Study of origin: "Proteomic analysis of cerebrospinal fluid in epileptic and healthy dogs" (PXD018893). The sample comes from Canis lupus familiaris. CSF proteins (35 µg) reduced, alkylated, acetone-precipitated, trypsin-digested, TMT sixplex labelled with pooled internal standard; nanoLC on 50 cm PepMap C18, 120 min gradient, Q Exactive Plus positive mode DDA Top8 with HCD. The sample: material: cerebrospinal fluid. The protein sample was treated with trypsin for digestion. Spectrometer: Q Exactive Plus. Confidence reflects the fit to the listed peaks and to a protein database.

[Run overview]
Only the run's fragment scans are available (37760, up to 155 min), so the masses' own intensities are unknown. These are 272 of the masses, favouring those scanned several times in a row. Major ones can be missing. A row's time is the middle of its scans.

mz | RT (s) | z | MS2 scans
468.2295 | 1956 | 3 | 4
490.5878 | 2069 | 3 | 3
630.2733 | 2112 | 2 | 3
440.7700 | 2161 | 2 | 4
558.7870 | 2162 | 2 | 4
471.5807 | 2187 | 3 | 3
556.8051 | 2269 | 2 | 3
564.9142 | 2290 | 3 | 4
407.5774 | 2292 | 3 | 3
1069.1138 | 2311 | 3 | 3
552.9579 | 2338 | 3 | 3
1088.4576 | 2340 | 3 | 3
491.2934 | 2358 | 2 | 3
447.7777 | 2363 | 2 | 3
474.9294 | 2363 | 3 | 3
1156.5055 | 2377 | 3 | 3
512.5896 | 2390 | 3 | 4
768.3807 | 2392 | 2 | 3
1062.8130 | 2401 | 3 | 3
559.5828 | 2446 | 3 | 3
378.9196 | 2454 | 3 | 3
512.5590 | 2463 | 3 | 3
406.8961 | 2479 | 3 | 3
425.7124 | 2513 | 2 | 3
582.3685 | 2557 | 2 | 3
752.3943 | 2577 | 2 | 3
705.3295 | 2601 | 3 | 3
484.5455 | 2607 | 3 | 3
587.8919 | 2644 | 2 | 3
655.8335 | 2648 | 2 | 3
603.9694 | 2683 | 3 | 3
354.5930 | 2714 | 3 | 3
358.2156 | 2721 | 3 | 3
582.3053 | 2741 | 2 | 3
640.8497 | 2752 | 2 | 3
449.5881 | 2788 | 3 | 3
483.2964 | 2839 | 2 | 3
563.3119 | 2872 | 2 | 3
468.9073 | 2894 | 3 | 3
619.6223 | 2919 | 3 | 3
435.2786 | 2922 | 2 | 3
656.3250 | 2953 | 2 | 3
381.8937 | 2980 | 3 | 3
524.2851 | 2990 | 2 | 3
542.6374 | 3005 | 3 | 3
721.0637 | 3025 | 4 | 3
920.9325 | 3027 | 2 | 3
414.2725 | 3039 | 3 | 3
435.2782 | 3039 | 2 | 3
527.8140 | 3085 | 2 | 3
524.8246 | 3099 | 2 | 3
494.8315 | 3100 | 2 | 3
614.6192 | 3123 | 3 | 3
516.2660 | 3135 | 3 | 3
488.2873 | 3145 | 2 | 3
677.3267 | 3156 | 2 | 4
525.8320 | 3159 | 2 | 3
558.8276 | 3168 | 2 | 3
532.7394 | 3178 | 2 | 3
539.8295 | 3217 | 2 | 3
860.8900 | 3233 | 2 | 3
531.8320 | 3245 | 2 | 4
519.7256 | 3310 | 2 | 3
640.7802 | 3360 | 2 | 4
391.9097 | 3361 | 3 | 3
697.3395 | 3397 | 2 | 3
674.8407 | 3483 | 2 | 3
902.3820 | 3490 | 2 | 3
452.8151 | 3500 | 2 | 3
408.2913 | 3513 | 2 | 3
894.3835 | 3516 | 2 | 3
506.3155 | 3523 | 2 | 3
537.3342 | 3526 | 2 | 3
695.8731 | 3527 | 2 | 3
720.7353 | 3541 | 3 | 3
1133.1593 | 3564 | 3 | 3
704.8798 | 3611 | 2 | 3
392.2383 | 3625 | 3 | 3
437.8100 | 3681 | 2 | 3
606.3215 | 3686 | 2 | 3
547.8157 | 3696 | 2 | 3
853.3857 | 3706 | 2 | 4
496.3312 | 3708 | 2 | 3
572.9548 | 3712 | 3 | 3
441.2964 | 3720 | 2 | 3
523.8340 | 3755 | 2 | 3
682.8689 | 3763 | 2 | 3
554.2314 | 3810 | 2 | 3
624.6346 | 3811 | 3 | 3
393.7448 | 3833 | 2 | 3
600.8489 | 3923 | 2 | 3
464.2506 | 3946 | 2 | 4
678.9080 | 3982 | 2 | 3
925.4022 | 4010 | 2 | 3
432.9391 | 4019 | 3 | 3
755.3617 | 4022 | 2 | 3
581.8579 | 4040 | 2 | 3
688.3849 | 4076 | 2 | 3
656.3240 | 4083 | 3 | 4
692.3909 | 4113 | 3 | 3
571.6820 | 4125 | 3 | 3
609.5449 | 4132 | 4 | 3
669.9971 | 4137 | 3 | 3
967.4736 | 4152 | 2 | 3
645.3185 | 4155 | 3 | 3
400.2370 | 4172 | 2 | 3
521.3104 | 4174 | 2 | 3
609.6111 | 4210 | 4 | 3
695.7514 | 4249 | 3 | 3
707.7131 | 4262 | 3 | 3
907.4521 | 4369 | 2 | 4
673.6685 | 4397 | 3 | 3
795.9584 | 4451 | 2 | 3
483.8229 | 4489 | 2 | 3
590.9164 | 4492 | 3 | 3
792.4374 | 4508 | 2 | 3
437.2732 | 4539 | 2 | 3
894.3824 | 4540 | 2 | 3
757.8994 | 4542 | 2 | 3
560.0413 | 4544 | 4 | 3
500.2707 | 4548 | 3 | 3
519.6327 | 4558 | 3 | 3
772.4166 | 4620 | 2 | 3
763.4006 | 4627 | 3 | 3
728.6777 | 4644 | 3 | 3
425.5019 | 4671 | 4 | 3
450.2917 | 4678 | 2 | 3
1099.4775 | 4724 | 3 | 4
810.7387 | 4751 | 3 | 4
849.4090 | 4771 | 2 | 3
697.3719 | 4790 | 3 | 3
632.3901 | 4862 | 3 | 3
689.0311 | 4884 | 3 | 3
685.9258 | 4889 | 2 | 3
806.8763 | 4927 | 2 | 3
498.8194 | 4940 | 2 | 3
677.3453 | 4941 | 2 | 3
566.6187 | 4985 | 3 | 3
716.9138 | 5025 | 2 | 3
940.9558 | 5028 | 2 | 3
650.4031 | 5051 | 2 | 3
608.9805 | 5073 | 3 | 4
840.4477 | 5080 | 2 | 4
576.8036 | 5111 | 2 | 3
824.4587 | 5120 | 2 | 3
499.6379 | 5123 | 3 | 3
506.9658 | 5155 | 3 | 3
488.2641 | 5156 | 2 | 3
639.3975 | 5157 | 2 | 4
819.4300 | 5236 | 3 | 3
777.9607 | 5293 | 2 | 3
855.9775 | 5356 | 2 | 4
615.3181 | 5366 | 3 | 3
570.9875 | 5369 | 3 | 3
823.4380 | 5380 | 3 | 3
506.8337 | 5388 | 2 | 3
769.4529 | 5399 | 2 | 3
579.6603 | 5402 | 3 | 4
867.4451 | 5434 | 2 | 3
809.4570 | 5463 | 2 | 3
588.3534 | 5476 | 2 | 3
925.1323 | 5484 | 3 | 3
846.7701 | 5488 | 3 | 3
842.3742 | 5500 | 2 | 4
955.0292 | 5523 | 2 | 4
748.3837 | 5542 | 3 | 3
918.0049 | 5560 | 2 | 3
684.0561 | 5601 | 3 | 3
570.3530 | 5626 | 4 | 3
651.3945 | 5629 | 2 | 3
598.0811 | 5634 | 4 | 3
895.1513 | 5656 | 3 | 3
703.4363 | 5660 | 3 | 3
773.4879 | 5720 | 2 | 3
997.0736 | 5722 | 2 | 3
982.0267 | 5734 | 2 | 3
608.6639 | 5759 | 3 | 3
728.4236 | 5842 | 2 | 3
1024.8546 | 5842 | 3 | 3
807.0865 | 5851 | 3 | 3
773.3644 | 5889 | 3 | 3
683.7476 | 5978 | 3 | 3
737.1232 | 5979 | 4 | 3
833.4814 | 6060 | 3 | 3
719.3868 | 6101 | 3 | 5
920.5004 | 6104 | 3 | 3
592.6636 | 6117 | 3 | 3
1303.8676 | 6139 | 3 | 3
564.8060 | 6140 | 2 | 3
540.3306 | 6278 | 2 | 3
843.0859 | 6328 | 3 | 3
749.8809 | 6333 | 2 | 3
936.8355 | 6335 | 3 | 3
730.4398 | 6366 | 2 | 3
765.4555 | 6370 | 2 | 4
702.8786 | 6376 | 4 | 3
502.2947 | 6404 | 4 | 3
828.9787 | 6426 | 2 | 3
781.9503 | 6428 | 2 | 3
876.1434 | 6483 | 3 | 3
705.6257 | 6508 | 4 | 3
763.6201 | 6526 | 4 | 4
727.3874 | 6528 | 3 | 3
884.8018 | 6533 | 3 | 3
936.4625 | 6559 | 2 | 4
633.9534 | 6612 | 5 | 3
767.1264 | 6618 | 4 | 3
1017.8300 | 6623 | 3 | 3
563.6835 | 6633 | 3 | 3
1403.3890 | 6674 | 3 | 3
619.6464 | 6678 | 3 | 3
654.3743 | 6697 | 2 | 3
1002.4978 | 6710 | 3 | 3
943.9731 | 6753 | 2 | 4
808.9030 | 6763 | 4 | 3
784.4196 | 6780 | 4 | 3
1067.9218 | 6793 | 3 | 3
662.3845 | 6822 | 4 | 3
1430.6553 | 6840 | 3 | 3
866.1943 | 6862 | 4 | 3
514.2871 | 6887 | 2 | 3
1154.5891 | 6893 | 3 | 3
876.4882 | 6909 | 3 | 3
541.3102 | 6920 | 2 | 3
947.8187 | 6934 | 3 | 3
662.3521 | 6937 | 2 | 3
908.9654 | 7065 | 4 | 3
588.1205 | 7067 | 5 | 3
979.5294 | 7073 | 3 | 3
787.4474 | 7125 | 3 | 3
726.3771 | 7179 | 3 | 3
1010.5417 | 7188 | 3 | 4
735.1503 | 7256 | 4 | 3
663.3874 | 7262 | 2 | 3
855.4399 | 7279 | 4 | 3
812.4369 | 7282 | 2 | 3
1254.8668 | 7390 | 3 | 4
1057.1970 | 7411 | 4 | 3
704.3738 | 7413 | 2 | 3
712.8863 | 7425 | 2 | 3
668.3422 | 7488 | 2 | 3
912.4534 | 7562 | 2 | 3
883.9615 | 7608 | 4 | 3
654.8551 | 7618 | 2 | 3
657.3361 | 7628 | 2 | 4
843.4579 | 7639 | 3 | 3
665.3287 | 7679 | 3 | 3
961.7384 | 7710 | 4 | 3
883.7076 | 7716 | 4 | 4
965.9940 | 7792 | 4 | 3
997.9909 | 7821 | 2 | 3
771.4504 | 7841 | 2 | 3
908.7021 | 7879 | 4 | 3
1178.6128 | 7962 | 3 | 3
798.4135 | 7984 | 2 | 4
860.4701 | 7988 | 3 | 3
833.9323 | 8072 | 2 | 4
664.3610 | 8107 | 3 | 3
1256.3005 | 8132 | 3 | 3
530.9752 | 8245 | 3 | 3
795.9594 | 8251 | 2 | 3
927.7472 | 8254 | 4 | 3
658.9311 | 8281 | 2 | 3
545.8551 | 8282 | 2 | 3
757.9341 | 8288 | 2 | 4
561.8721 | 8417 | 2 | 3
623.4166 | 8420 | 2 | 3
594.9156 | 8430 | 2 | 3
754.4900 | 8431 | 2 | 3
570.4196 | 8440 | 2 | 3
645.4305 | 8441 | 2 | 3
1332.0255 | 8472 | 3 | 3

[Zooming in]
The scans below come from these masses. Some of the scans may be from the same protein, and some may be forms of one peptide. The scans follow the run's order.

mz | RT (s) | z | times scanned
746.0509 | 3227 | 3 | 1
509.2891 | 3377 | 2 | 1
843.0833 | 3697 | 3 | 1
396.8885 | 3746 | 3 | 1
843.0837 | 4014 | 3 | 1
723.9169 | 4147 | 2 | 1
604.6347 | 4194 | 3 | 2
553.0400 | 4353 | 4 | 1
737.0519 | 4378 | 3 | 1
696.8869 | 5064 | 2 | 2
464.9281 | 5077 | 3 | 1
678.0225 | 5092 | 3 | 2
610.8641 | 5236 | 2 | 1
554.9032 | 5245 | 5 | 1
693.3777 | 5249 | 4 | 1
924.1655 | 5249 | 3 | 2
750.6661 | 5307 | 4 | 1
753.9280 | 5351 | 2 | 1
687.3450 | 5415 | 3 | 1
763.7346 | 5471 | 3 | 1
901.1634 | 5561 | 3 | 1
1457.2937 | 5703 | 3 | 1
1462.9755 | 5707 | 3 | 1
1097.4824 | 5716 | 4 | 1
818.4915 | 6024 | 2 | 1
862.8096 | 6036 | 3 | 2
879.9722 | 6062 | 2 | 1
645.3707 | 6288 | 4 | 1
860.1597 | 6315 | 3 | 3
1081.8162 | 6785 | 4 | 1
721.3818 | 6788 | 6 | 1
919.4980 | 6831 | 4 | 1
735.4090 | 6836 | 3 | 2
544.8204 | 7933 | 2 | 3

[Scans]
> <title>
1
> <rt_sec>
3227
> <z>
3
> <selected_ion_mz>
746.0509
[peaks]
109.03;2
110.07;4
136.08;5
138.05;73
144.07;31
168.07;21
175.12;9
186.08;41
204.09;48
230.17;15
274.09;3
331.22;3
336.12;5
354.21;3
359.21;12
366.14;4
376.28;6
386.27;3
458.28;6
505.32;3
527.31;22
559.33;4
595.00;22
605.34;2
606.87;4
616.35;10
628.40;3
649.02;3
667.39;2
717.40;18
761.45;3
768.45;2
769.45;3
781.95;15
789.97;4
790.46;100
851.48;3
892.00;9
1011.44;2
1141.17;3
Explained peaks: 175.12: y1+ +R, 667.39: y6+, 851.48: y8+ +PS, 386.27: b1+ +[+229.1629]-R, 628.40: b3+ +LE, 605.34: b9++, 354.21: y3-NH3+, 138.05: ox HexNAc fragment, 144.07: ox HexNAc fragment, 168.07: ox HexNAc-2H2O, 186.08: ox HexNAc-H2O, 204.09: ox HexNAc, 274.09: ox NeuAc-H2O, 366.14: ox HexHexNAc, 527.31: Y0+++, 595.00: Y1+++, 790.46: Y0++, 892.00: Y1++, 230.17: intact tag
Top hit: [+229.1629]-RLETPSPQAPVR + O-linked sugar of composition HexNAc1Hex1NeuAc1 (+656.228 Da) (site open)
Match confidence: good, 90%
Source protein: Proprotein convertase subtilisin/kexin type 1 inhibitor (A0A8C0N063)

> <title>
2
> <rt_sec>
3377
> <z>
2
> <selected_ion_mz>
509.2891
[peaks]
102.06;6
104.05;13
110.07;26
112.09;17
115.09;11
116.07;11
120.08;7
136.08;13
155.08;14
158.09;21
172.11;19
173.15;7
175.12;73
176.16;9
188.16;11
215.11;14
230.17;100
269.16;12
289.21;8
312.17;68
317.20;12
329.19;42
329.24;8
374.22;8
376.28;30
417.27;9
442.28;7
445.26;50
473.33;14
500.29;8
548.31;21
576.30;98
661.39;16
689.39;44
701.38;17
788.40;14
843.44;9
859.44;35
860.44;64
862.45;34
Explained peaks: 175.12: y1+ +R, 329.19: y3+ +PG, 442.28: y4+ +I, 701.38: y7+ +GAM, 317.20: b1+ +[+229.1629]-S, 374.22: b2+ +G, 445.26: b3+ +A, 576.30: b4+ +M, 689.39: b5+ +I, 158.09: y1-NH3+, 215.11: y2-NH3+, 312.17: y3-NH3+, 289.21: a1+, 417.27: a3+, 548.31: a4+, 661.39: a5+, 500.29: precursor-H2O++, 155.08: int. PG, 104.05: imm. M, 112.09: imm. R-NH3, 230.17: intact tag
Top hit: [+229.1629]-SGAMIPGR
Match confidence: firm, 99%
Source protein: Alpha-1-B glycoprotein (A1BG, A0A8I3MIF9)

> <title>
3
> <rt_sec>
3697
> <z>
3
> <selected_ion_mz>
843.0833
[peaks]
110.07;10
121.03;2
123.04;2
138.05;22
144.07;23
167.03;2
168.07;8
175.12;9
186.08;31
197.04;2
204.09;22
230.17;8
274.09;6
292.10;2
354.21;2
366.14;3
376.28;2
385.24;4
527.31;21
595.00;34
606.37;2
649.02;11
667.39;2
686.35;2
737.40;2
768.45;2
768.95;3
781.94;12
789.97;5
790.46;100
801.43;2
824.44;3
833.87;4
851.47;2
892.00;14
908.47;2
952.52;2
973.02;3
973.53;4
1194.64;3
Explained peaks: 175.12: y1+ +R, 667.39: y6+, 851.47: y8+ +PS, 952.52: y9+ +T, 1194.64: y11+ +LE, 354.21: y3-NH3+, 737.40: y7-NH3+, 138.05: ox HexNAc fragment, 144.07: ox HexNAc fragment, 168.07: ox HexNAc-2H2O, 186.08: ox HexNAc-H2O, 204.09: ox HexNAc, 274.09: ox NeuAc-H2O, 292.10: ox NeuAc, 366.14: ox HexHexNAc, 527.31: Y0+++, 595.00: Y1+++, 790.46: Y0++, 892.00: Y1++, 230.17: intact tag
Top hit: [+229.1629]-RLETPSPQAPVR with O-linked sugar of composition HexNAc1Hex1NeuAc2 (+947.323 Da) (unlocalised)
Match confidence: good, 90%
Source protein: Proprotein convertase subtilisin/kexin type 1 inhibitor (A0A8C0N063)

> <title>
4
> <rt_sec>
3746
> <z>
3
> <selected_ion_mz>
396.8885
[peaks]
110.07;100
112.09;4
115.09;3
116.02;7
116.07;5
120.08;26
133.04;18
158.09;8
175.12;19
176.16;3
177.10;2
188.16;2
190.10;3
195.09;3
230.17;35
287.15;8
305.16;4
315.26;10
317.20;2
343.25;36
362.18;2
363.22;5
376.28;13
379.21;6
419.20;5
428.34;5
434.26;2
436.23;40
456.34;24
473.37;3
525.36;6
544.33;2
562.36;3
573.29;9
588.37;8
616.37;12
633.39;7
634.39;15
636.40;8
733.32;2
Explained peaks: 175.12: y1+ +R, 379.21: y3+ +GF, 436.23: y4+ +G, 573.29: y5+ +H, 287.15: y5++, 733.32: y6+ +C[+57.0215], 343.25: b1+ +[+229.1629]-L, 456.34: b2+ +L, 616.37: b3+ +C[+57.0215], 158.09: y1-NH3+, 305.16: y2-NH3+, 362.18: y3-NH3+, 419.20: y4-NH3+, 315.26: a1+, 428.34: a2+, 588.37: a3+, 195.09: int. HG, 110.07: imm. H, 112.09: imm. R-NH3, 120.08: imm. F, 133.04: imm. C(cam), 230.17: intact tag
Top hit: [+229.1629]-LLC[+57.0215]HGGFR
Match confidence: firm, 99%
Source protein: Alpha-1-B glycoprotein (A1BG, A0A8I3MIF9)

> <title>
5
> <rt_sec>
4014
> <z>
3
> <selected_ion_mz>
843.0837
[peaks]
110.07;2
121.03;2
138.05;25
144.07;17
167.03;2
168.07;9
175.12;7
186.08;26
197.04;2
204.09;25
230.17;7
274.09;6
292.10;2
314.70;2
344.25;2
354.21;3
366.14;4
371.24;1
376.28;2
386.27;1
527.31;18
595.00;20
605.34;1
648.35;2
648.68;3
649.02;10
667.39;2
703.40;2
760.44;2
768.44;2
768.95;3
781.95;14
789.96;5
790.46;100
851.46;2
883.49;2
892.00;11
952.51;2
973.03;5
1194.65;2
Explained peaks: 175.12: y1+ +R, 371.24: y3+ +PV, 667.39: y6+ +PQA, 851.46: y8+ +PS, 952.51: y9+ +T, 1194.65: y11+ +LE, 386.27: b1+ +[+229.1629]-R, 314.70: b3++ +LE, 605.34: b9++, 703.40: b11++ +PV, 354.21: y3-NH3+, 138.05: ox HexNAc fragment, 144.07: ox HexNAc fragment, 168.07: ox HexNAc-2H2O, 186.08: ox HexNAc-H2O, 204.09: ox HexNAc, 274.09: ox NeuAc-H2O, 292.10: ox NeuAc, 366.14: ox HexHexNAc, 527.31: Y0+++, 595.00: Y1+++, 790.46: Y0++, 892.00: Y1++, 230.17: intact tag
Top hit: [+229.1629]-RLETPSPQAPVR + O-linked sugar of composition HexNAc1Hex1NeuAc2 (+947.323 Da) (site open)
Match confidence: good, 90%
Source protein: Proprotein convertase subtilisin/kexin type 1 inhibitor (A0A8C0N063)

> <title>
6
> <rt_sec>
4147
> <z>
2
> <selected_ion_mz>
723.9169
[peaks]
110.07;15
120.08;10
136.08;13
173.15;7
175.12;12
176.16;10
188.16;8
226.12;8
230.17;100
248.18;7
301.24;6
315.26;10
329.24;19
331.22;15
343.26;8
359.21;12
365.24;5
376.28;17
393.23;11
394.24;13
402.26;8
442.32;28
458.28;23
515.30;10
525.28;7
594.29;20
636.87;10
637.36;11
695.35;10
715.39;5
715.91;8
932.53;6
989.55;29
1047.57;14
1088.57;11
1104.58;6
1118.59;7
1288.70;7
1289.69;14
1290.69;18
Explained peaks: 932.53: y8+, 989.55: y9+ +G, 1104.58: y10+ +D, 343.26: b1+ +[+229.1629]-I, 458.28: b2+ +D, 515.30: b3+ +G, 315.26: a1+, 715.39: precursor-NH3++, 230.17: intact tag
Top hit: [+229.1629]-IDGPPPRPQLQ
Match confidence: tentative, 55%
Not ruled out: something else - tentative, 45%
Source protein: Alpha-1-B glycoprotein (A1BG, A0A8I3MIF9), if the peptide is right

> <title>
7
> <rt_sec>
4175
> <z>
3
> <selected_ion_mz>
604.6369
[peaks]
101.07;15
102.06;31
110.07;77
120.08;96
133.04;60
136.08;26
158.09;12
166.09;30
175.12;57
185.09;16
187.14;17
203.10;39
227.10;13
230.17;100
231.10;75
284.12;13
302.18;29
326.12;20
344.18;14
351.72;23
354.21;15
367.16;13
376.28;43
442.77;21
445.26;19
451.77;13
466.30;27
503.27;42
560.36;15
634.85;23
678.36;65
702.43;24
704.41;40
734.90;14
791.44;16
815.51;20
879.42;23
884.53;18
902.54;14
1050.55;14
Explained peaks: 166.09: y1+ +F, 326.12: y2+ +C[+57.0215], 466.30: b2+ +[+229.1629]-VH, 302.18: b3++ +H, 702.43: b4+ +V, 351.72: b4++, 815.51: b5+ +L, 902.54: b6+ +S, 451.77: b6++, 884.53: b6-H2O+, 442.77: b6-H2O++, 634.85: b10-H2O++, 734.90: b12-H2O++, 284.12: int. PEG, 102.06: imm. E, 110.07: imm. H, 120.08: imm. F, 133.04: imm. C(cam), 230.17: intact tag
Top hit: [+229.1629]-VHHVLSPEGTEAC[+57.0215]F
Match confidence: firm, 99%
Source protein: Alpha-1-B glycoprotein (A1BG, A0A8I3MIF9)

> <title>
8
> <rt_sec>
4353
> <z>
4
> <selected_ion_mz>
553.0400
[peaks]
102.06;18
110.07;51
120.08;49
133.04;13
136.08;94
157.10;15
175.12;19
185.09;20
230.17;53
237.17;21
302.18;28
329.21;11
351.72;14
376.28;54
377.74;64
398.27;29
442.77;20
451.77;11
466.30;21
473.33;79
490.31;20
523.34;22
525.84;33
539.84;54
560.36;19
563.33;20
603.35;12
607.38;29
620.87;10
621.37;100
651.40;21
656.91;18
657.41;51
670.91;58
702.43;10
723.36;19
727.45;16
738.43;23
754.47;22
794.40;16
Relative to scan 7, this peptide measures about 397.24 Da heavier. Recurring here: scan 7's b2+, b3++, b4+, b4++ and b6++. Shifted by that mass: scan 7's y1+ to 563.33 (y4+ here), y2+ to 723.36 (y5+ here).
Explained peaks: 175.12: y1+ +R, 563.33: y4+ +FQL, 723.36: y5+ +C[+57.0215], 794.40: y6+ +A, 466.30: b2+ +[+229.1629]-VH, 603.35: b3+ +H, 302.18: b3++, 702.43: b4+ +V, 351.72: b4++, 451.77: b6++ +LS, 442.77: b6-H2O++, 102.06: imm. E, 110.07: imm. H, 120.08: imm. F, 133.04: imm. C(cam), 230.17: intact tag
Top hit: [+229.1629]-VHHVLSPEGTEAC[+57.0215]FQLR
Match confidence: firm, 99%
Source protein: Alpha-1-B glycoprotein (A1BG, A0A8I3MIF9)

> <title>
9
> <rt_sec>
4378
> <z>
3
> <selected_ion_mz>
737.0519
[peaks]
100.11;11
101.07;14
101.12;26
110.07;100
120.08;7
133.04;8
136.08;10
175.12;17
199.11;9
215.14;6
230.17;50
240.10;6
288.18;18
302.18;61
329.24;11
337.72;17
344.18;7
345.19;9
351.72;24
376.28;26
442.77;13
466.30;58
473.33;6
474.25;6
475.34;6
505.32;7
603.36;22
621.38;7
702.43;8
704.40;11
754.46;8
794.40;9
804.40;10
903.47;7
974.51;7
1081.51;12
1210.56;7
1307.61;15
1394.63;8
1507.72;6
Same neutral mass as scan 8, at another charge and at about the same time. The peaks in common include scan 8's b2+, b3+, b3++, b4+, b4++, y1+ and y6+.
Explained peaks: 175.12: y1+ +R, 794.40: y6+, 1081.51: y9+ +GTE, 1210.56: y10+ +E, 1307.61: y11+ +P, 1394.63: y12+ +S, 1507.72: y13+ +L, 329.24: b1+ +[+229.1629]-V, 466.30: b2+ +H, 603.36: b3+ +H, 302.18: b3++, 702.43: b4+ +V, 351.72: b4++, 442.77: b6-H2O++, 101.07: imm. Q, 110.07: imm. H, 120.08: imm. F, 133.04: imm. C(cam), 230.17: intact tag
Top hit: [+229.1629]-VHHVLSPEGTEAC[+57.0215]FQLR
Match confidence: firm, 99%
Source protein: Alpha-1-B glycoprotein (A1BG, A0A8I3MIF9)

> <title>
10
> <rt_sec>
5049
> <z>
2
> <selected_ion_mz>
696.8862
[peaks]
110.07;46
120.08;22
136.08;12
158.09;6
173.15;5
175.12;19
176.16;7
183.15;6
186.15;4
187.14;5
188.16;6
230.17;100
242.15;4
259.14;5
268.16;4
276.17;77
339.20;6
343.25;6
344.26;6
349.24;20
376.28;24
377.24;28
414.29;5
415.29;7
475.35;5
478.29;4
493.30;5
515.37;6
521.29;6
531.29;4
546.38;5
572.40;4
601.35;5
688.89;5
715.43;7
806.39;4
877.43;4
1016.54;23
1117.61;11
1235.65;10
Explained peaks: 175.12: y1+ +R, 276.17: y2+ +T, 806.39: y8+, 1016.54: y10+ +PL, 377.24: b1+ +[+229.1629]-F, 715.43: b5+, 1117.61: b9+, 158.09: y1-NH3+, 259.14: y2-NH3+, 349.24: a1+, 242.15: int. LGA, 268.16: int. PLG, 339.20: int. PLGA, 120.08: imm. F, 230.17: intact tag
Top hit: [+229.1629]-FPLGAVTSDTR
Match confidence: firm, 99%
Source protein: Alpha-1-B glycoprotein (A1BG, A0A8I3MIF9)

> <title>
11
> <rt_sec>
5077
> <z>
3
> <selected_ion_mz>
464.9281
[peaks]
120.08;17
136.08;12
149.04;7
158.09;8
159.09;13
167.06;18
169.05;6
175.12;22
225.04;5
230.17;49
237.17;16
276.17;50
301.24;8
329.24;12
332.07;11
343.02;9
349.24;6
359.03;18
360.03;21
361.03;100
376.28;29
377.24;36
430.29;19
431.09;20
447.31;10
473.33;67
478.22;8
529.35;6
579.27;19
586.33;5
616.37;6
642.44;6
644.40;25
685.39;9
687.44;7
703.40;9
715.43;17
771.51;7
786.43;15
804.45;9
The same neutral mass as scan 10, in a different charge state and at about the same time. Shared peaks include that scan's b1+, b5+, y1+ and y2+.
Explained peaks: 175.12: y1+ +R, 276.17: y2+ +T, 478.22: y4+ +SD, 579.27: y5+ +T, 377.24: b1+ +[+229.1629]-F, 644.40: b4+ +PLG, 715.43: b5+ +A, 158.09: y1-NH3+, 349.24: a1+, 687.44: a5+, 120.08: imm. F, 230.17: intact tag
Top hit: [+229.1629]-FPLGAVTSDTR
Match confidence: firm, 99%
Source protein: Alpha-1-B glycoprotein (A1BG, A0A8I3MIF9)

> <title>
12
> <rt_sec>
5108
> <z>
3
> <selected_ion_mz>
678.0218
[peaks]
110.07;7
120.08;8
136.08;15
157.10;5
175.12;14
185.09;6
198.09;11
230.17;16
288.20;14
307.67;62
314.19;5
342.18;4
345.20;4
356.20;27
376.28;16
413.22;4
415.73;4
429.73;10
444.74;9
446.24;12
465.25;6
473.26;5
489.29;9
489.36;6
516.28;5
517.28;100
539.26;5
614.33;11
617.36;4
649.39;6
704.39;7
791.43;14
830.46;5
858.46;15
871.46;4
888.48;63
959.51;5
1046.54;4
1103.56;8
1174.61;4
Explained peaks: 175.12: y1+ +R, 288.20: y2+ +L, 617.36: y5+ +SLE, 704.39: y6+ +S, 791.43: y7+ +S, 888.48: y8+ +P, 444.74: y8++, 959.51: y9+ +A, 1046.54: y10+ +S, 1103.56: y11+ +G, 1174.61: y12+ +A, 345.20: b1+ +[+229.1629]-D, 446.24: b2+ +T, 517.28: b3+ +A, 614.33: b4+ +P, 858.46: b6+ +PF, 489.29: a3+, 830.46: a6+, 157.10: int. PS-CO, 185.09: int. PS, 342.18: int. PPF, 413.22: int. APPF, 120.08: imm. F, 230.17: intact tag
Top hit: [+229.1629]-DTAPPFAGSAPSSSLELR
Match confidence: firm, 99%
Source protein: Alpha-1-B glycoprotein (A1BG, A0A8I3MIF9)

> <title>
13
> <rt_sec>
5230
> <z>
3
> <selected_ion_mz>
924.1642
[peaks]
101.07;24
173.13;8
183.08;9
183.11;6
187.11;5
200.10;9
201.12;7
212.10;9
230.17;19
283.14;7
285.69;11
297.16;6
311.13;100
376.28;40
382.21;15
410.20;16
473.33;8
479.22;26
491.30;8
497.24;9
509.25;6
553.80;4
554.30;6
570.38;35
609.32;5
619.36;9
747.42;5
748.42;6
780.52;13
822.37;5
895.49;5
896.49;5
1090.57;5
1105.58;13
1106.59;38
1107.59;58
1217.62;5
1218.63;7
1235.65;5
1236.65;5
Explained peaks: 376.28: y1+ +K[+229.1629], 473.33: y2+ +P, 570.38: y3+ +P, 285.69: y3++, 780.52: y5+ +PL, 509.25: b6+, 822.37: b9+ +PSE, 200.10: int. AAG, 297.16: int. AGAP, 230.17: intact tag
Top hit: THAAGAPSEPSATVTVEELAAPLPPK[+229.1629]
Match confidence: tentative, 60%
Not ruled out: something else - tentative, 40%
Source protein: Alpha-1-B glycoprotein (A1BG, A0A8I3MIF9), if the peptide is right

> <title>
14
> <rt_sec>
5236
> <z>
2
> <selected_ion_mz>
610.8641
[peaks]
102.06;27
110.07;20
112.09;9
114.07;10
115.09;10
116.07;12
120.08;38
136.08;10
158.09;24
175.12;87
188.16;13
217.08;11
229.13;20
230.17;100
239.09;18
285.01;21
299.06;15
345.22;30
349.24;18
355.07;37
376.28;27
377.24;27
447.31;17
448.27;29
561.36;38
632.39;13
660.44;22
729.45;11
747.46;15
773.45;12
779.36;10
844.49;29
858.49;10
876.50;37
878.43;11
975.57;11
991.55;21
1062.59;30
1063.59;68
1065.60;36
Explained peaks: 175.12: y1+ +R, 345.22: y3+ +VA, 773.45: y7+, 844.49: y8+ +A, 377.24: b1+ +[+229.1629]-F, 448.27: b2+ +A, 561.36: b3+ +L, 747.46: b5+ +VS, 876.50: b6+ +E, 975.57: b7+ +V, 158.09: y1-NH3+, 229.13: y2-NH3+, 729.45: b5-H2O+, 858.49: b6-H2O+, 349.24: a1+, 217.08: int. SE, 102.06: imm. E, 112.09: imm. R-NH3, 120.08: imm. F, 230.17: intact tag
Top hit: [+229.1629]-FALVSEVAR
Match confidence: firm, 99%
Source protein: Alpha-1-B glycoprotein (A1BG, A0A8I3MIF9)

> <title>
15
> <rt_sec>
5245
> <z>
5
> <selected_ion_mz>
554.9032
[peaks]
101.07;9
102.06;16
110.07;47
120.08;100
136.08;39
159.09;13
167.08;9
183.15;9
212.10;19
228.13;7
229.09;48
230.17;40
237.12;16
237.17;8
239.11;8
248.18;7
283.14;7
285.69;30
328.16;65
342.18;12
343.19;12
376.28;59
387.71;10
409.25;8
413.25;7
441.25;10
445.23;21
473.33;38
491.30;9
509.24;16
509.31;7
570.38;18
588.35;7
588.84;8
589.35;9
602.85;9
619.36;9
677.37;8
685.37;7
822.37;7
Explained peaks: 376.28: y1+ +K[+229.1629], 473.33: y2+ +P, 237.17: y2++, 570.38: y3+ +P, 285.69: y3++, 239.11: b2+ +TH, 509.24: b6+, 822.37: b9+ +PSE, 102.06: imm. E, 110.07: imm. H, 230.17: intact tag
Top hit: THAAGAPSEPSATVTVEELAAPLPPK[+229.1629]
Match confidence: tentative, 60%
Not ruled out: something else - tentative, 40%
Source protein: Alpha-1-B glycoprotein (A1BG, A0A8I3MIF9), if the peptide is right

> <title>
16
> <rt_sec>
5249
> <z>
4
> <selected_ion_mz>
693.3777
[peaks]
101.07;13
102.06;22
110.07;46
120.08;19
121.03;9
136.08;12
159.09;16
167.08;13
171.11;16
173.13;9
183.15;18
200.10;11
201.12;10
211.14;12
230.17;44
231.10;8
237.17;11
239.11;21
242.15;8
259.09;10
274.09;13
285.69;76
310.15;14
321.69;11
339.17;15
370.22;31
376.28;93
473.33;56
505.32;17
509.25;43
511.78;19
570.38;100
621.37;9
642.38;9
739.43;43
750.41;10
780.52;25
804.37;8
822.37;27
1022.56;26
Explained peaks: 376.28: y1+ +K[+229.1629], 473.33: y2+ +P, 237.17: y2++, 570.38: y3+ +P, 285.69: y3++, 780.52: y5+ +PL, 239.11: b2+ +TH, 310.15: b3+ +A, 509.25: b6+ +AGA, 822.37: b9+ +PSE, 804.37: b9-H2O+, 173.13: int. TV-CO, 183.15: int. PL-CO, 200.10: int. AAG, 201.12: int. TV, 211.14: int. PL, 231.10: int. EE-CO, 259.09: int. EE, 102.06: imm. E, 110.07: imm. H, 230.17: intact tag
Top hit: THAAGAPSEPSATVTVEELAAPLPPK[+229.1629]
Match confidence: good, 90%
Source protein: Alpha-1-B glycoprotein (A1BG, A0A8I3MIF9)

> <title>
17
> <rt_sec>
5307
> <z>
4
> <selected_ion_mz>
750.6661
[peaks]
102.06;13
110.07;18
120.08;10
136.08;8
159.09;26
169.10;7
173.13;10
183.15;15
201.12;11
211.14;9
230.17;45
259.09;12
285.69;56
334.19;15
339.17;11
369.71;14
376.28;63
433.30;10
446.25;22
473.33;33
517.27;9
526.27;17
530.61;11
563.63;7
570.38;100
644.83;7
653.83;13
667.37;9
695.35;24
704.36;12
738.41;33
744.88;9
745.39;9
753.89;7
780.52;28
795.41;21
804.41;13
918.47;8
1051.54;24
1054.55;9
Against scan 16, this peptide measures about 229.15 Da heavier. Recurring here: scan 16's y1+, y2+, y3+, y3++ and y5+. Moved by the same mass: scan 16's b6+ to 738.41, b9+ to 1051.54.
Explained peaks: 376.28: y1+ +K[+229.1629], 473.33: y2+ +P, 570.38: y3+ +P, 285.69: y3++, 780.52: y5+ +PL, 667.37: b5+, 334.19: b5++, 738.41: b6+ +A, 369.71: b6++, 1051.54: b9+ +PSE, 526.27: b9++, 653.83: b12++ +PSA, 704.36: b13++ +T, 753.89: b14++ +V, 804.41: b15++ +T, 918.47: b17++ +VE, 517.27: b9-H2O++, 644.83: b12-H2O++, 695.35: b13-H2O++, 744.88: b14-H2O++, 795.41: b15-H2O++, 169.10: int. AP, 173.13: int. TV-CO, 183.15: int. PL-CO, 201.12: int. TV, 211.14: int. PL, 259.09: int. EE, 102.06: imm. E, 110.07: imm. H, 230.17: intact tag, 745.39: b14-H2O++ isotope
Top hit: [+229.1629]-THAAGAPSEPSATVTVEELAAPLPPK[+229.1629]
Match confidence: good, 90%
Source protein: Alpha-1-B glycoprotein (A1BG, A0A8I3MIF9)

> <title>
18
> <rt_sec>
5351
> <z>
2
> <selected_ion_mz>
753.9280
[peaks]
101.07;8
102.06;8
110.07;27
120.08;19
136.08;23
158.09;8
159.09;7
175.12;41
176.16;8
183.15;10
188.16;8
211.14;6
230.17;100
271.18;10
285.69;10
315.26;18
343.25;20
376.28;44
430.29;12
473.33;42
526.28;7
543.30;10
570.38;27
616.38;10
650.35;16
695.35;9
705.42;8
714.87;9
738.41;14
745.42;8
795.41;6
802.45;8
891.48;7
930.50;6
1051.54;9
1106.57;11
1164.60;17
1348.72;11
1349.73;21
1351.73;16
Explained peaks: 175.12: y1+ +R, 616.38: y6+, 745.42: y7+ +E, 930.50: y9+ +QG, 1164.60: y11+ +SF, 343.25: b1+ +[+229.1629]-L, 430.29: b2+ +S, 705.42: b4+ +FQ, 891.48: b6+ +GE, 1106.57: b9+ +SAG, 158.09: y1-NH3+, 271.18: y2-NH3+, 315.26: a1+, 101.07: imm. Q, 102.06: imm. E, 120.08: imm. F, 230.17: intact tag
Top hit: [+229.1629]-LSFQGESAGLLR
Match confidence: firm, 99%
Source protein: Alpha-1-B glycoprotein (A1BG, A0A8I3MIF9)

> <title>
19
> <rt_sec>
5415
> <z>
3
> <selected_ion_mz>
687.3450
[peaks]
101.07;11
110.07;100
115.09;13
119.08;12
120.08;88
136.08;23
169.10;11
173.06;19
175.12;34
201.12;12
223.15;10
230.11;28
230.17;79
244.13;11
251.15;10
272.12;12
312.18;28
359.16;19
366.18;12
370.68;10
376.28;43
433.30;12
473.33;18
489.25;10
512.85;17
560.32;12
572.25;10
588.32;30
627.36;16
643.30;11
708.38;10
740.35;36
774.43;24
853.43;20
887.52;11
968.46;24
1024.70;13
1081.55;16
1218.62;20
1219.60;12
Explained peaks: 175.12: y1+ +R, 312.18: y2+ +H, 572.25: y4+ +ME, 643.30: y5+ +A, 740.35: y6+ +P, 370.68: y6++, 853.43: y7+ +L, 968.46: y8+ +D, 1081.55: y9+ +L, 1218.62: y10+ +H, 173.06: b2+ +DG, 272.12: b3+ +V, 244.13: a3+, 359.16: int. TQE, 366.18: int. HLD, 101.07: imm. Q, 110.07: imm. H
Top hit: DGVTQELVHLDLPAMEHR
Match confidence: firm, 99%
Source protein: Alpha-1-B glycoprotein (A1BG, A0A8I3MIF9)

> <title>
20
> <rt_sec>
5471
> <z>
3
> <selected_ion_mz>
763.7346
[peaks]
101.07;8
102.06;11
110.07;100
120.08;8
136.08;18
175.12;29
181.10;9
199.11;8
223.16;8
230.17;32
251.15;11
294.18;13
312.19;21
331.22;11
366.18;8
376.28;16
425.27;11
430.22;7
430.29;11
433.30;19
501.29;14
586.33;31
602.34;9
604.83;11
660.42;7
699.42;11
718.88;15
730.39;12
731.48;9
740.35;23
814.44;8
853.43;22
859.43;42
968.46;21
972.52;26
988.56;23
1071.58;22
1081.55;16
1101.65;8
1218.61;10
Relative to scan 19, the neutral mass is about 229.17 Da heavier. The peaks in common include that scan's y1+, y6+, y7+, y8+, y9+ and y10+. Moved by the same mass: scan 19's b3+ to 501.29.
Explained peaks: 175.12: y1+ +R, 740.35: y6+, 853.43: y7+ +L, 968.46: y8+ +D, 1081.55: y9+ +L, 1218.61: y10+ +H, 501.29: b3+ +[+229.1629]-DGV, 602.34: b4+ +T, 730.39: b5+ +Q, 859.43: b6+ +E, 972.52: b7+ +L, 1071.58: b8+ +V, 604.83: b9++ +H, 718.88: b11++ +LD, 223.16: int. HL-CO, 251.15: int. HL, 366.18: int. HLD, 101.07: imm. Q, 102.06: imm. E, 110.07: imm. H, 230.17: intact tag
Top hit: [+229.1629]-DGVTQELVHLDLPAMEHR
Match confidence: firm, 99%
Source protein: Alpha-1-B glycoprotein (A1BG, A0A8I3MIF9)

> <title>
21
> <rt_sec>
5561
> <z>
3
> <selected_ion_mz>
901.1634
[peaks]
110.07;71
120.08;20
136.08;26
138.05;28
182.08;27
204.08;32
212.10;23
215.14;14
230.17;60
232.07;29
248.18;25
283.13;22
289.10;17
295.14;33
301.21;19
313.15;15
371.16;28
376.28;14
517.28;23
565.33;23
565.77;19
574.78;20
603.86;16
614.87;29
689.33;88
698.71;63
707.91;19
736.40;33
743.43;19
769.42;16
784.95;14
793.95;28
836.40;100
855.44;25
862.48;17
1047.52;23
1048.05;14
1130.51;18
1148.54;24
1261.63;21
Explained peaks: 182.08: y1+ +Y, 283.13: y2+ +T, 565.33: b6++, 614.87: b7++ +V, 707.91: b8++ +W, 743.43: b9++ +A, 793.95: b10++ +T, 862.48: b11++ +H, 784.95: b10-H2O++, 371.16: int. PSAD, 110.07: imm. H, 136.08: imm. Y, 230.17: intact tag
Top hit: [+229.1629]-K[+229.1629]EPSTQVWATHPSADLVLTY
Match confidence: good, 85%
Not ruled out: something else - speculative, 15%
Source protein: Alpha-1-B glycoprotein (A1BG, A0A8I3MIF9)

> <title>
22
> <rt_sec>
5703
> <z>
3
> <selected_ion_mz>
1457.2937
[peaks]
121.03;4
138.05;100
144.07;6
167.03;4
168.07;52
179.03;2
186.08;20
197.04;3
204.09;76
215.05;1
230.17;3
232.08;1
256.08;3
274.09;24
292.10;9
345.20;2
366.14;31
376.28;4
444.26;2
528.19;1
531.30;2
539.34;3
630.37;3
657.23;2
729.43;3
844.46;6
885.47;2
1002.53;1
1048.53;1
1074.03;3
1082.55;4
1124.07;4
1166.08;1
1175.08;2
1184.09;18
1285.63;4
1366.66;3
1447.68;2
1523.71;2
Explained peaks: 376.28: y1+ +K[+229.1629], 539.34: y2+ +Y, 885.47: y5+ +SC[+57.0215]V, 1048.53: y6+ +Y, 345.20: b1+ +[+229.1629]-D, 444.26: b2+ +V, 531.30: b3+ +S, 630.37: b4+ +V, 729.43: b5+ +V, 844.46: b6+ +D, 1002.53: b8+ +SA, 1366.66: b11+ +NYS, 138.05: ox HexNAc fragment, 144.07: ox HexNAc fragment, 168.07: ox HexNAc-2H2O, 186.08: ox HexNAc-H2O, 204.09: ox HexNAc, 274.09: ox NeuAc-H2O, 292.10: ox NeuAc, 366.14: ox HexHexNAc, 528.19: ox Hex2HexNAc, 657.23: ox HexHexNAcNeuAc, 1082.55: Y0++, 1184.09: Y1++, 1285.63: Y2++, 1447.68: Y4++, 230.17: intact tag
Top hit: [+229.1629]-DVSVVDSAN[+2204.7724]YSC[+57.0215]VYK[+229.1629] isolated at M+1
Match confidence: good, 90%
Source protein: Alpha-1-B glycoprotein (A1BG, A0A8I3MIF9)

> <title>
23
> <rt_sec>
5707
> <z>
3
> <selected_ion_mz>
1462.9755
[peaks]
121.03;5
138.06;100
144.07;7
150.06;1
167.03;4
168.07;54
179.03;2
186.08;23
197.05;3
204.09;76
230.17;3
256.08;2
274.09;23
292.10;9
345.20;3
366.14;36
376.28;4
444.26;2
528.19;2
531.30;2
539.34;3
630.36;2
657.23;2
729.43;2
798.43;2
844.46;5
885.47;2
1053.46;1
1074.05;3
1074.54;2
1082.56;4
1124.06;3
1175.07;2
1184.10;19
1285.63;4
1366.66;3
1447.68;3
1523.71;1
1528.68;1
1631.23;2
Explained peaks: 376.28: y1+ +K[+229.1629], 539.34: y2+ +Y, 798.43: y4+ +C[+57.0215]V, 885.47: y5+ +S, 345.20: b1+ +[+229.1629]-D, 444.26: b2+ +V, 531.30: b3+ +S, 630.36: b4+ +V, 729.43: b5+ +V, 844.46: b6+ +D, 1366.66: b11+, 138.06: ox HexNAc fragment, 144.07: ox HexNAc fragment, 168.07: ox HexNAc-2H2O, 186.08: ox HexNAc-H2O, 204.09: ox HexNAc, 366.14: ox HexHexNAc, 528.19: ox Hex2HexNAc, 1082.56: Y0++, 1184.10: Y1++, 1285.63: Y2++, 1447.68: Y4++, 230.17: intact tag
Top hit: [+229.1629]-DVSVVDSANYSC[+57.0215]VYK[+229.1629], glycosylated (about 2223 Da of glycan, composition uncertain)
Match confidence: good, 90%
Source protein: Alpha-1-B glycoprotein (A1BG, A0A8I3MIF9)

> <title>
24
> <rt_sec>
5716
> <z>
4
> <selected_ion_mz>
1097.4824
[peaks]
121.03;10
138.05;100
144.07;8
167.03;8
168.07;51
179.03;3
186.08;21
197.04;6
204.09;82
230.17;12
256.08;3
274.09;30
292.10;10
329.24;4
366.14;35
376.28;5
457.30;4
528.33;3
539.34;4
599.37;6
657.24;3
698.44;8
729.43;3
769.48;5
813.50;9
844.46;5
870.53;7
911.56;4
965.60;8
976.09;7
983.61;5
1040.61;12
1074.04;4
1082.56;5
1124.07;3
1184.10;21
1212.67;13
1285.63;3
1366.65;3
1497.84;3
Explained peaks: 376.28: y1+ +K[+229.1629], 539.34: y2+ +Y, 729.43: b5+, 844.46: b6+ +D, 1366.65: b11+, 138.05: ox HexNAc fragment, 144.07: ox HexNAc fragment, 168.07: ox HexNAc-2H2O, 186.08: ox HexNAc-H2O, 204.09: ox HexNAc, 366.14: ox HexHexNAc, 1082.56: Y0++, 1184.10: Y1++, 1285.63: Y2++, 230.17: intact tag
Top hit: [+229.1629]-DVSVVDSANYSC[+57.0215]VYK[+229.1629] carrying about 2223 Da of N-glycan of unsettled composition
Match confidence: good, 90%
Source protein: Alpha-1-B glycoprotein (A1BG, A0A8I3MIF9)

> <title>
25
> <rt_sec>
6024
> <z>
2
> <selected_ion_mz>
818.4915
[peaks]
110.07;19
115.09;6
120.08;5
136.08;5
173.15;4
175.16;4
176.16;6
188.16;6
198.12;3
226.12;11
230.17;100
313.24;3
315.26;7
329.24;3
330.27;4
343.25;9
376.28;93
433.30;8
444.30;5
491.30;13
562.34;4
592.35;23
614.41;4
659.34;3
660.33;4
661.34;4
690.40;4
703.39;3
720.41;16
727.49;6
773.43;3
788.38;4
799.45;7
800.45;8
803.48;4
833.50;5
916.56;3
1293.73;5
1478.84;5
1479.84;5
Explained peaks: 376.28: y1+ +K[+229.1629], 433.30: y2+ +G, 562.34: y3+ +E, 690.40: y4+ +Q, 803.48: y5+ +L, 916.56: y6+ +L, 1293.73: y9+ +TFE, 343.25: b1+ +[+229.1629]-I, 444.30: b2+ +T, 720.41: b4+ +FE, 833.50: b5+ +L, 315.26: a1+, 120.08: imm. F, 230.17: intact tag
Top hit: [+229.1629]-ITFELLQEGK[+229.1629]
Match confidence: firm, 99%
Source protein: Alpha-1-B glycoprotein (A1BG, A0A8I3MIF9)

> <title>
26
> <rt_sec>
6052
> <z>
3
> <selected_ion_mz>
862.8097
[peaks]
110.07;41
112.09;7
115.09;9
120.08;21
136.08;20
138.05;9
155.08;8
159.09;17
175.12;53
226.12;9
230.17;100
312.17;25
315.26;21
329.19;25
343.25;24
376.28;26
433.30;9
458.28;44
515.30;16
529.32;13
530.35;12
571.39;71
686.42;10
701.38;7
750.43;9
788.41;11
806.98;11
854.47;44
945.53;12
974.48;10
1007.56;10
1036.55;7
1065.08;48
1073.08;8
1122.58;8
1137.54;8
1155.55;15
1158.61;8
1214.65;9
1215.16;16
Explained peaks: 175.12: y1+ +R, 329.19: y3+ +PG, 788.41: y8+, 974.48: y9+ +W, 1158.61: y11+ +AL, 1065.08: y20++, 1122.58: y21++ +D, 343.25: b1+ +[+229.1629]-I, 458.28: b2+ +D, 515.30: b3+ +G, 750.43: b12++, 806.98: b13++ +L, 1007.56: b17++, 1073.08: b18++ +M, 312.17: y3-NH3+, 945.53: b7-NH3+, 315.26: a1+, 155.08: int. GP, 226.12: int. PQ, 112.09: imm. R-NH3, 159.09: imm. W, 230.17: intact tag
Top hit: [+229.1629]-IDGPPPRPQLQALWSGAMIPGR
Match confidence: firm, 99%
Source protein: Alpha-1-B glycoprotein (A1BG, A0A8I3MIF9)

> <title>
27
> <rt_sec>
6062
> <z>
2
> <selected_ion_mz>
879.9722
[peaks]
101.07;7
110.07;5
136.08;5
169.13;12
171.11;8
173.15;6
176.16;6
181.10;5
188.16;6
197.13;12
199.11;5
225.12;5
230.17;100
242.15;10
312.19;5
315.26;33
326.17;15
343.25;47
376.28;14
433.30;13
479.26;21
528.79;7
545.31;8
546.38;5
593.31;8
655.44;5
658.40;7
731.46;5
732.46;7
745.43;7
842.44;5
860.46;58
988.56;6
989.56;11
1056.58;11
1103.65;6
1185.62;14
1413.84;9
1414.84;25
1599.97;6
Explained peaks: 545.31: b3+ +[+229.1629]-VSE, 658.40: b4+ +L, 745.43: b5+ +S, 860.46: b6+ +D, 1056.58: b8+ +PV, 1185.62: b9+ +E, 842.44: b6-H2O+, 326.17: int. PVE, 101.07: imm. Q, 230.17: intact tag
Top hit: [+229.1629]-VSELSDPVELQVAGS
Match confidence: good, 90%
Source protein: Alpha-1-B glycoprotein (A1BG, A0A8I3MIF9)

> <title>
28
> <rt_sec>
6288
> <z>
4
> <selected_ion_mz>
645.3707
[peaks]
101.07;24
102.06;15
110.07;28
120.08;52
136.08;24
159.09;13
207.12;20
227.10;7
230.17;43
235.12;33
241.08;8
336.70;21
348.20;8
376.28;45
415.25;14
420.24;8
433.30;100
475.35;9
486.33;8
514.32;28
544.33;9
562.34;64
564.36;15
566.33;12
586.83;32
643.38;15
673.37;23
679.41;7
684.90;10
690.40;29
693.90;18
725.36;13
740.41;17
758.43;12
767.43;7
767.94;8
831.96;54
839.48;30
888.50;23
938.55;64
Against scan 25, the neutral mass is about 942.49 Da heavier. Recurring here: that scan's y1+, y2+, y3+ and y4+.
Explained peaks: 376.28: y1+ +K[+229.1629], 433.30: y2+ +G, 562.34: y3+ +E, 690.40: y4+ +Q, 415.25: b2+ +[+229.1629]-GQ, 514.32: b3+ +V, 740.41: b5+ +PE, 839.48: b6+ +V, 938.55: b7+ +V, 586.83: b9++ +PH, 643.38: b10++ +I, 693.90: b11++ +T, 767.43: b12++ +F, 831.96: b13++ +E, 888.50: b14++ +L, 544.33: y3-H2O+, 673.37: y4-NH3+, 336.70: y4-H2O++, 684.90: b11-H2O++, 758.43: b12-H2O++, 486.33: a3+, 207.12: int. PH-CO, 227.10: int. PE, 235.12: int. PH, 348.20: int. PHI, 725.36: int. PHITFE, 101.07: imm. Q, 102.06: imm. E, 110.07: imm. H, 120.08: imm. F, 230.17: intact tag, 767.94: b12++ isotope
Top hit: [+229.1629]-GQVPEVVPHITFELLQEGK[+229.1629]
Match confidence: firm, 99%
Source protein: Alpha-1-B glycoprotein (A1BG, A0A8I3MIF9)

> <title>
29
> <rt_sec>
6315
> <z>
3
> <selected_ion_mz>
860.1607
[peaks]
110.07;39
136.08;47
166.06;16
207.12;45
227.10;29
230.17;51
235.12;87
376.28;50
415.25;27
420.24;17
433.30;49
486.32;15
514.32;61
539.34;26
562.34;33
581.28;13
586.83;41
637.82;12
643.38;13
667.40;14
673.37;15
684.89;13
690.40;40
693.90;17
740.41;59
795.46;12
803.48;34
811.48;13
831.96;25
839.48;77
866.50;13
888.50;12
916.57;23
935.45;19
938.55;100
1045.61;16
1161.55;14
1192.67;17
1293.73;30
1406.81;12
Same neutral mass as scan 28, in a different charge state and at about the same time. Shared peaks include that scan's b10++, b11++, b13++, b14++, y1+, y2+, y3+ and y4+.
Explained peaks: 376.28: y1+ +K[+229.1629], 433.30: y2+ +G, 562.34: y3+ +E, 690.40: y4+ +Q, 803.48: y5+ +L, 916.57: y6+ +L, 1045.61: y7+ +E, 1192.67: y8+ +F, 1293.73: y9+ +T, 1406.81: y10+ +I, 415.25: b2+ +[+229.1629]-GQ, 514.32: b3+ +V, 740.41: b5+ +PE, 839.48: b6+ +V, 938.55: b7+ +V, 586.83: b9++ +PH, 643.38: b10++ +I, 693.90: b11++ +T, 831.96: b13++ +FE, 888.50: b14++ +L, 673.37: y4-NH3+, 684.89: b11-H2O++, 486.32: a3+, 811.48: a6+, 207.12: int. PH-CO, 227.10: int. PE, 235.12: int. PH, 110.07: imm. H, 230.17: intact tag
Top hit: [+229.1629]-GQVPEVVPHITFELLQEGK[+229.1629]
Match confidence: firm, 99%
Source protein: Alpha-1-B glycoprotein (A1BG, A0A8I3MIF9)

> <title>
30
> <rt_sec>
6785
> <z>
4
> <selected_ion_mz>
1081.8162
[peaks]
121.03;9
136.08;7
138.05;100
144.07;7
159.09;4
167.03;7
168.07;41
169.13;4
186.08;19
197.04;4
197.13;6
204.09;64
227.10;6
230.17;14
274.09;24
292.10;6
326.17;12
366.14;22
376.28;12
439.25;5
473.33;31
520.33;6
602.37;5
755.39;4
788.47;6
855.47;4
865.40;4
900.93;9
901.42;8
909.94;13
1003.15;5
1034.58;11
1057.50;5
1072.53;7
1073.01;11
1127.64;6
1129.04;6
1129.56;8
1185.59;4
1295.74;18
Explained peaks: 376.28: y1+ +K[+229.1629], 473.33: y2+ +P, 602.37: y3+ +E, 788.47: y5+ +SV, 1127.64: y8+ +PEL, 1295.74: y10+ +PA, 909.94: b14++, 1072.53: b17++ +PVE, 1129.04: b18++ +L, 1185.59: b19++ +L, 865.40: b13-H2O++, 900.93: b14-H2O++, 901.42: b14-NH3++, 326.17: int. PVE, 439.25: int. PVEL, 136.08: imm. Y, 159.09: imm. W, 230.17: intact tag
Top hit: [+229.1629]-YQLHGQQTWSSDSAPVELLLSDETLPAPELSVEPK[+229.1629] isolated at M+1
Match confidence: good, 90%
Source protein: Alpha-1-B glycoprotein (A1BG, A0A8I3MIF9)

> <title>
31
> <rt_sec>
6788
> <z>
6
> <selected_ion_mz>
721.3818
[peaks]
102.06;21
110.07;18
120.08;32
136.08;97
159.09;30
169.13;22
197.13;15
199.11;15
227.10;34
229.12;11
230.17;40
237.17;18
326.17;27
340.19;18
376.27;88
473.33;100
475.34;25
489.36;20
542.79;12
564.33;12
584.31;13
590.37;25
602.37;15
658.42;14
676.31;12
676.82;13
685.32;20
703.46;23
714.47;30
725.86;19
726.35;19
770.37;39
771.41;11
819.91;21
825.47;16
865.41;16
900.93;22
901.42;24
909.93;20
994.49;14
Explained peaks: 376.27: y1+ +K[+229.1629], 473.33: y2+ +P, 237.17: y2++, 602.37: y3+ +E, 564.33: y8++, 542.79: b7++, 909.93: b14++, 584.31: b8-H2O++, 865.41: b13-H2O++, 900.93: b14-H2O++, 901.42: b14-NH3++, 169.13: int. PV-CO, 197.13: int. PV, 199.11: int. PE-CO, 227.10: int. PE, 229.12: int. VE, 326.17: int. PVE, 340.19: int. PEL, 102.06: imm. E, 110.07: imm. H, 136.08: imm. Y, 159.09: imm. W, 230.17: intact tag
Top hit: [+229.1629]-YQLHGQQTWSSDSAPVELLLSDETLPAPELSVEPK[+229.1629]
Match confidence: tentative, 60%
Not ruled out: something else - tentative, 40%
Source protein: Alpha-1-B glycoprotein (A1BG, A0A8I3MIF9), if the peptide is right

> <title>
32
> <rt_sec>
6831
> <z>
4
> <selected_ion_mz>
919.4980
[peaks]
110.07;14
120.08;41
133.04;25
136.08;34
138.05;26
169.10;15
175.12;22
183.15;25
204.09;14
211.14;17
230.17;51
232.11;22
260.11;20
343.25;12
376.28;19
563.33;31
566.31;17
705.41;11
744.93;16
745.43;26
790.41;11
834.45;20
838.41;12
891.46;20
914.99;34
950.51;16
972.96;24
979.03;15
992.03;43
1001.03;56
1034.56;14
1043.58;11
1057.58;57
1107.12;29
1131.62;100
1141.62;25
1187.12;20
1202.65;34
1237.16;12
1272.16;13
Explained peaks: 175.12: y1+ +R, 563.33: y4+ +FQL, 834.45: y7+ +GVD, 1034.56: y9+ +LS, 1131.62: y10+ +P, 566.31: y10++, 1202.65: y11+ +A, 343.25: b1+ +[+229.1629]-L, 705.41: b4+ +SFQ, 744.93: b12++, 914.99: b16++, 950.51: b17++ +A, 1001.03: b18++ +T, 1057.58: b19++ +L, 1107.12: b20++ +V, 1187.12: b21++ +C[+57.0215], 1272.16: b23++ +VA, 992.03: b18-H2O++, 169.10: int. AP, 183.15: int. PL-CO, 211.14: int. PL, 232.11: int. VC[+57.0215]-CO, 260.11: int. VC[+57.0215], 120.08: imm. F, 133.04: imm. C(cam), 230.17: intact tag, 745.43: b12++ isotope
Top hit: [+229.1629]-LSFQGESAGLLRPGADATLVC[+57.0215]VAPLSGVDFQLR isolated at M+1
Match confidence: firm, 99%
Source protein: Alpha-1-B glycoprotein (A1BG, A0A8I3MIF9)

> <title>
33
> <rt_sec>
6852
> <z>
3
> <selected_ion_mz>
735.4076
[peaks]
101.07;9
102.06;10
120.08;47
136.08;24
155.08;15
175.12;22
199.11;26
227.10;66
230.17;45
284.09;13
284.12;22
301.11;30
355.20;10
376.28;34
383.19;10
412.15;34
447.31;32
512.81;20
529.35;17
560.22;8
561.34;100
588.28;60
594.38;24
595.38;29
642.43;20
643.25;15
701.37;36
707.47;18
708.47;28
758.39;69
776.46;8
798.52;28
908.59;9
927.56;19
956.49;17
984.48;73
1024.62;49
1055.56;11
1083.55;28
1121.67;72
Explained peaks: 175.12: y1+ +R, 529.35: y5+, 642.43: y6+ +L, 798.52: y8+ +GV, 927.56: y9+ +E, 1024.62: y10+ +P, 512.81: y10++, 1121.67: y11+ +P, 561.34: y11++, 588.28: b3+ +[+229.1629]-DQD, 701.37: b4+ +L, 758.39: b5+ +G, 984.48: b7+ +PE, 1083.55: b8+ +V, 956.49: a7+, 1055.56: a8+, 155.08: int. GP, 199.11: int. PE-CO, 227.10: int. PE, 284.12: int. GPE, 383.19: int. DLGP, 101.07: imm. Q, 102.06: imm. E, 230.17: intact tag
Top hit: [+229.1629]-DQDLGPEVPPEGVLGALLR
Match confidence: firm, 99%
Source protein: Proprotein convertase subtilisin/kexin type 1 inhibitor (A0A8C0N063)

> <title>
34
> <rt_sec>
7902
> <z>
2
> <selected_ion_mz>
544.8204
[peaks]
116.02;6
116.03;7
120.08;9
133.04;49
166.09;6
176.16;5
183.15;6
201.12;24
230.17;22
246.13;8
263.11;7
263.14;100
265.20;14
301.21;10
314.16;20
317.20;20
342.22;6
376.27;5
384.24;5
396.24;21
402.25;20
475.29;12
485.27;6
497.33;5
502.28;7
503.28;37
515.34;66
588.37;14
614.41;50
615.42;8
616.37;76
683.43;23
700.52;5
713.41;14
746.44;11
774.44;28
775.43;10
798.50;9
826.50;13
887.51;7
Explained peaks: 166.09: y1+ +F, 263.14: y2+ +P, 317.20: b1+ +[+229.1629]-S, 503.28: b2+ +W, 616.37: b3+ +L, 713.41: b4+ +P, 826.50: b5+ +I, 485.27: b2-H2O+, 475.29: a2+, 588.37: a3+, 120.08: imm. F, 230.17: intact tag
Top hit: [+229.1629]-SWLPIPF
Match confidence: firm, 99%
Source protein: Alpha-1-B glycoprotein (A1BG, A0A8I3MIF9)

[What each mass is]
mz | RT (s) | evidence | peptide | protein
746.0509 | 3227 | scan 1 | [+229.1629]-RLETPSPQAPVR plus O-linked sugar of composition HexNAc1Hex1NeuAc1 (+656.228 Da), site not determined | Proprotein convertase subtilisin/kexin type 1 inhibitor (A0A8C0N063)
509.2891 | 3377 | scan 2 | [+229.1629]-SGAMIPGR | A1BG
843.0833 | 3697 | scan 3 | [+229.1629]-RLETPSPQAPVR plus O-linked sugar of composition HexNAc1Hex1NeuAc2 (+947.323 Da), site not determined | Proprotein convertase subtilisin/kexin type 1 inhibitor (A0A8C0N063)
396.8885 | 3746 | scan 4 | [+229.1629]-LLC[+57.0215]HGGFR | A1BG
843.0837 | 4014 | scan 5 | [+229.1629]-RLETPSPQAPVR plus O-linked sugar of composition HexNAc1Hex1NeuAc2 (+947.323 Da), site not determined | Proprotein convertase subtilisin/kexin type 1 inhibitor (A0A8C0N063)
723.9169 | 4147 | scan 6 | [+229.1629]-IDGPPPRPQLQ (uncertain) | A1BG, if the peptide is right
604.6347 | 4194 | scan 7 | [+229.1629]-VHHVLSPEGTEAC[+57.0215]F | A1BG
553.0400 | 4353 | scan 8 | [+229.1629]-VHHVLSPEGTEAC[+57.0215]FQLR | A1BG
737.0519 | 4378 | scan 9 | [+229.1629]-VHHVLSPEGTEAC[+57.0215]FQLR | A1BG
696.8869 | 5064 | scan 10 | [+229.1629]-FPLGAVTSDTR | A1BG
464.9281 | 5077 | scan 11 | [+229.1629]-FPLGAVTSDTR | A1BG
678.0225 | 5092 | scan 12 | [+229.1629]-DTAPPFAGSAPSSSLELR | A1BG
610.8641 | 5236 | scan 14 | [+229.1629]-FALVSEVAR | A1BG
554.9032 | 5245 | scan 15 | THAAGAPSEPSATVTVEELAAPLPPK[+229.1629] (uncertain) | A1BG, if the peptide is right
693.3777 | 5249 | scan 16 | THAAGAPSEPSATVTVEELAAPLPPK[+229.1629] | A1BG
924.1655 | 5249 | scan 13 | THAAGAPSEPSATVTVEELAAPLPPK[+229.1629] (uncertain) | A1BG, if the peptide is right
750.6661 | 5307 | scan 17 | [+229.1629]-THAAGAPSEPSATVTVEELAAPLPPK[+229.1629] | A1BG
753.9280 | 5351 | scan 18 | [+229.1629]-LSFQGESAGLLR | A1BG
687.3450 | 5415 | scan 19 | DGVTQELVHLDLPAMEHR | A1BG
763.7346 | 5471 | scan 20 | [+229.1629]-DGVTQELVHLDLPAMEHR | A1BG
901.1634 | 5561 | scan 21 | [+229.1629]-K[+229.1629]EPSTQVWATHPSADLVLTY | A1BG
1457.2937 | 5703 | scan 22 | [+229.1629]-DVSVVDSAN[+2204.7724]YSC[+57.0215]VYK[+229.1629] isolated at M+1 | A1BG
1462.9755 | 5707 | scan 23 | [+229.1629]-DVSVVDSANYSC[+57.0215]VYK[+229.1629] carrying about 2223 Da of N-glycan of unsettled composition | A1BG
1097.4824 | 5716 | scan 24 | [+229.1629]-DVSVVDSANYSC[+57.0215]VYK[+229.1629] plus an N-glycan near 2223 Da; its composition is open | A1BG
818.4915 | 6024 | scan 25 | [+229.1629]-ITFELLQEGK[+229.1629] | A1BG
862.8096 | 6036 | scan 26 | [+229.1629]-IDGPPPRPQLQALWSGAMIPGR | A1BG
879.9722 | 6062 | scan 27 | [+229.1629]-VSELSDPVELQVAGS | A1BG
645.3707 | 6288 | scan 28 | [+229.1629]-GQVPEVVPHITFELLQEGK[+229.1629] | A1BG
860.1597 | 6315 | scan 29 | [+229.1629]-GQVPEVVPHITFELLQEGK[+229.1629] | A1BG
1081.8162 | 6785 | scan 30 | [+229.1629]-YQLHGQQTWSSDSAPVELLLSDETLPAPELSVEPK[+229.1629] isolated at M+1 | A1BG
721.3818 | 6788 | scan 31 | [+229.1629]-YQLHGQQTWSSDSAPVELLLSDETLPAPELSVEPK[+229.1629] (uncertain) | A1BG, if the peptide is right
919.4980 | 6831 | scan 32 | [+229.1629]-LSFQGESAGLLRPGADATLVC[+57.0215]VAPLSGVDFQLR isolated at M+1 | A1BG
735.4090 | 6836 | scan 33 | [+229.1629]-DQDLGPEVPPEGVLGALLR | Proprotein convertase subtilisin/kexin type 1 inhibitor (A0A8C0N063)
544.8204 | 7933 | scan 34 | [+229.1629]-SWLPIPF | A1BG

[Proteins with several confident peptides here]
- Scans 1, 3, 5 and 33: 2 peptides of Proprotein convertase subtilisin/kexin type 1 inhibitor (A0A8C0N063). These scans cover residues 375-393 and 396-407 of its 412 residues.
- Scans 2, 4, 7, 8, 9, 10, 11, 12, 14, 16, 17, 18, 19, 20, 21, 22, 23, 24, 25, 26, 27, 28, 29, 30, 32 and 34: 19 peptides of Alpha-1-B glycoprotein (A1BG, A0A8I3MIF9). These scans cover residues 154-182, 231-238, 280-338, 375-409, 432-440, 444-515, 523-561 and 576-597 of its 597 residues. Scans 6, 13, 15 and 31 may belong here too.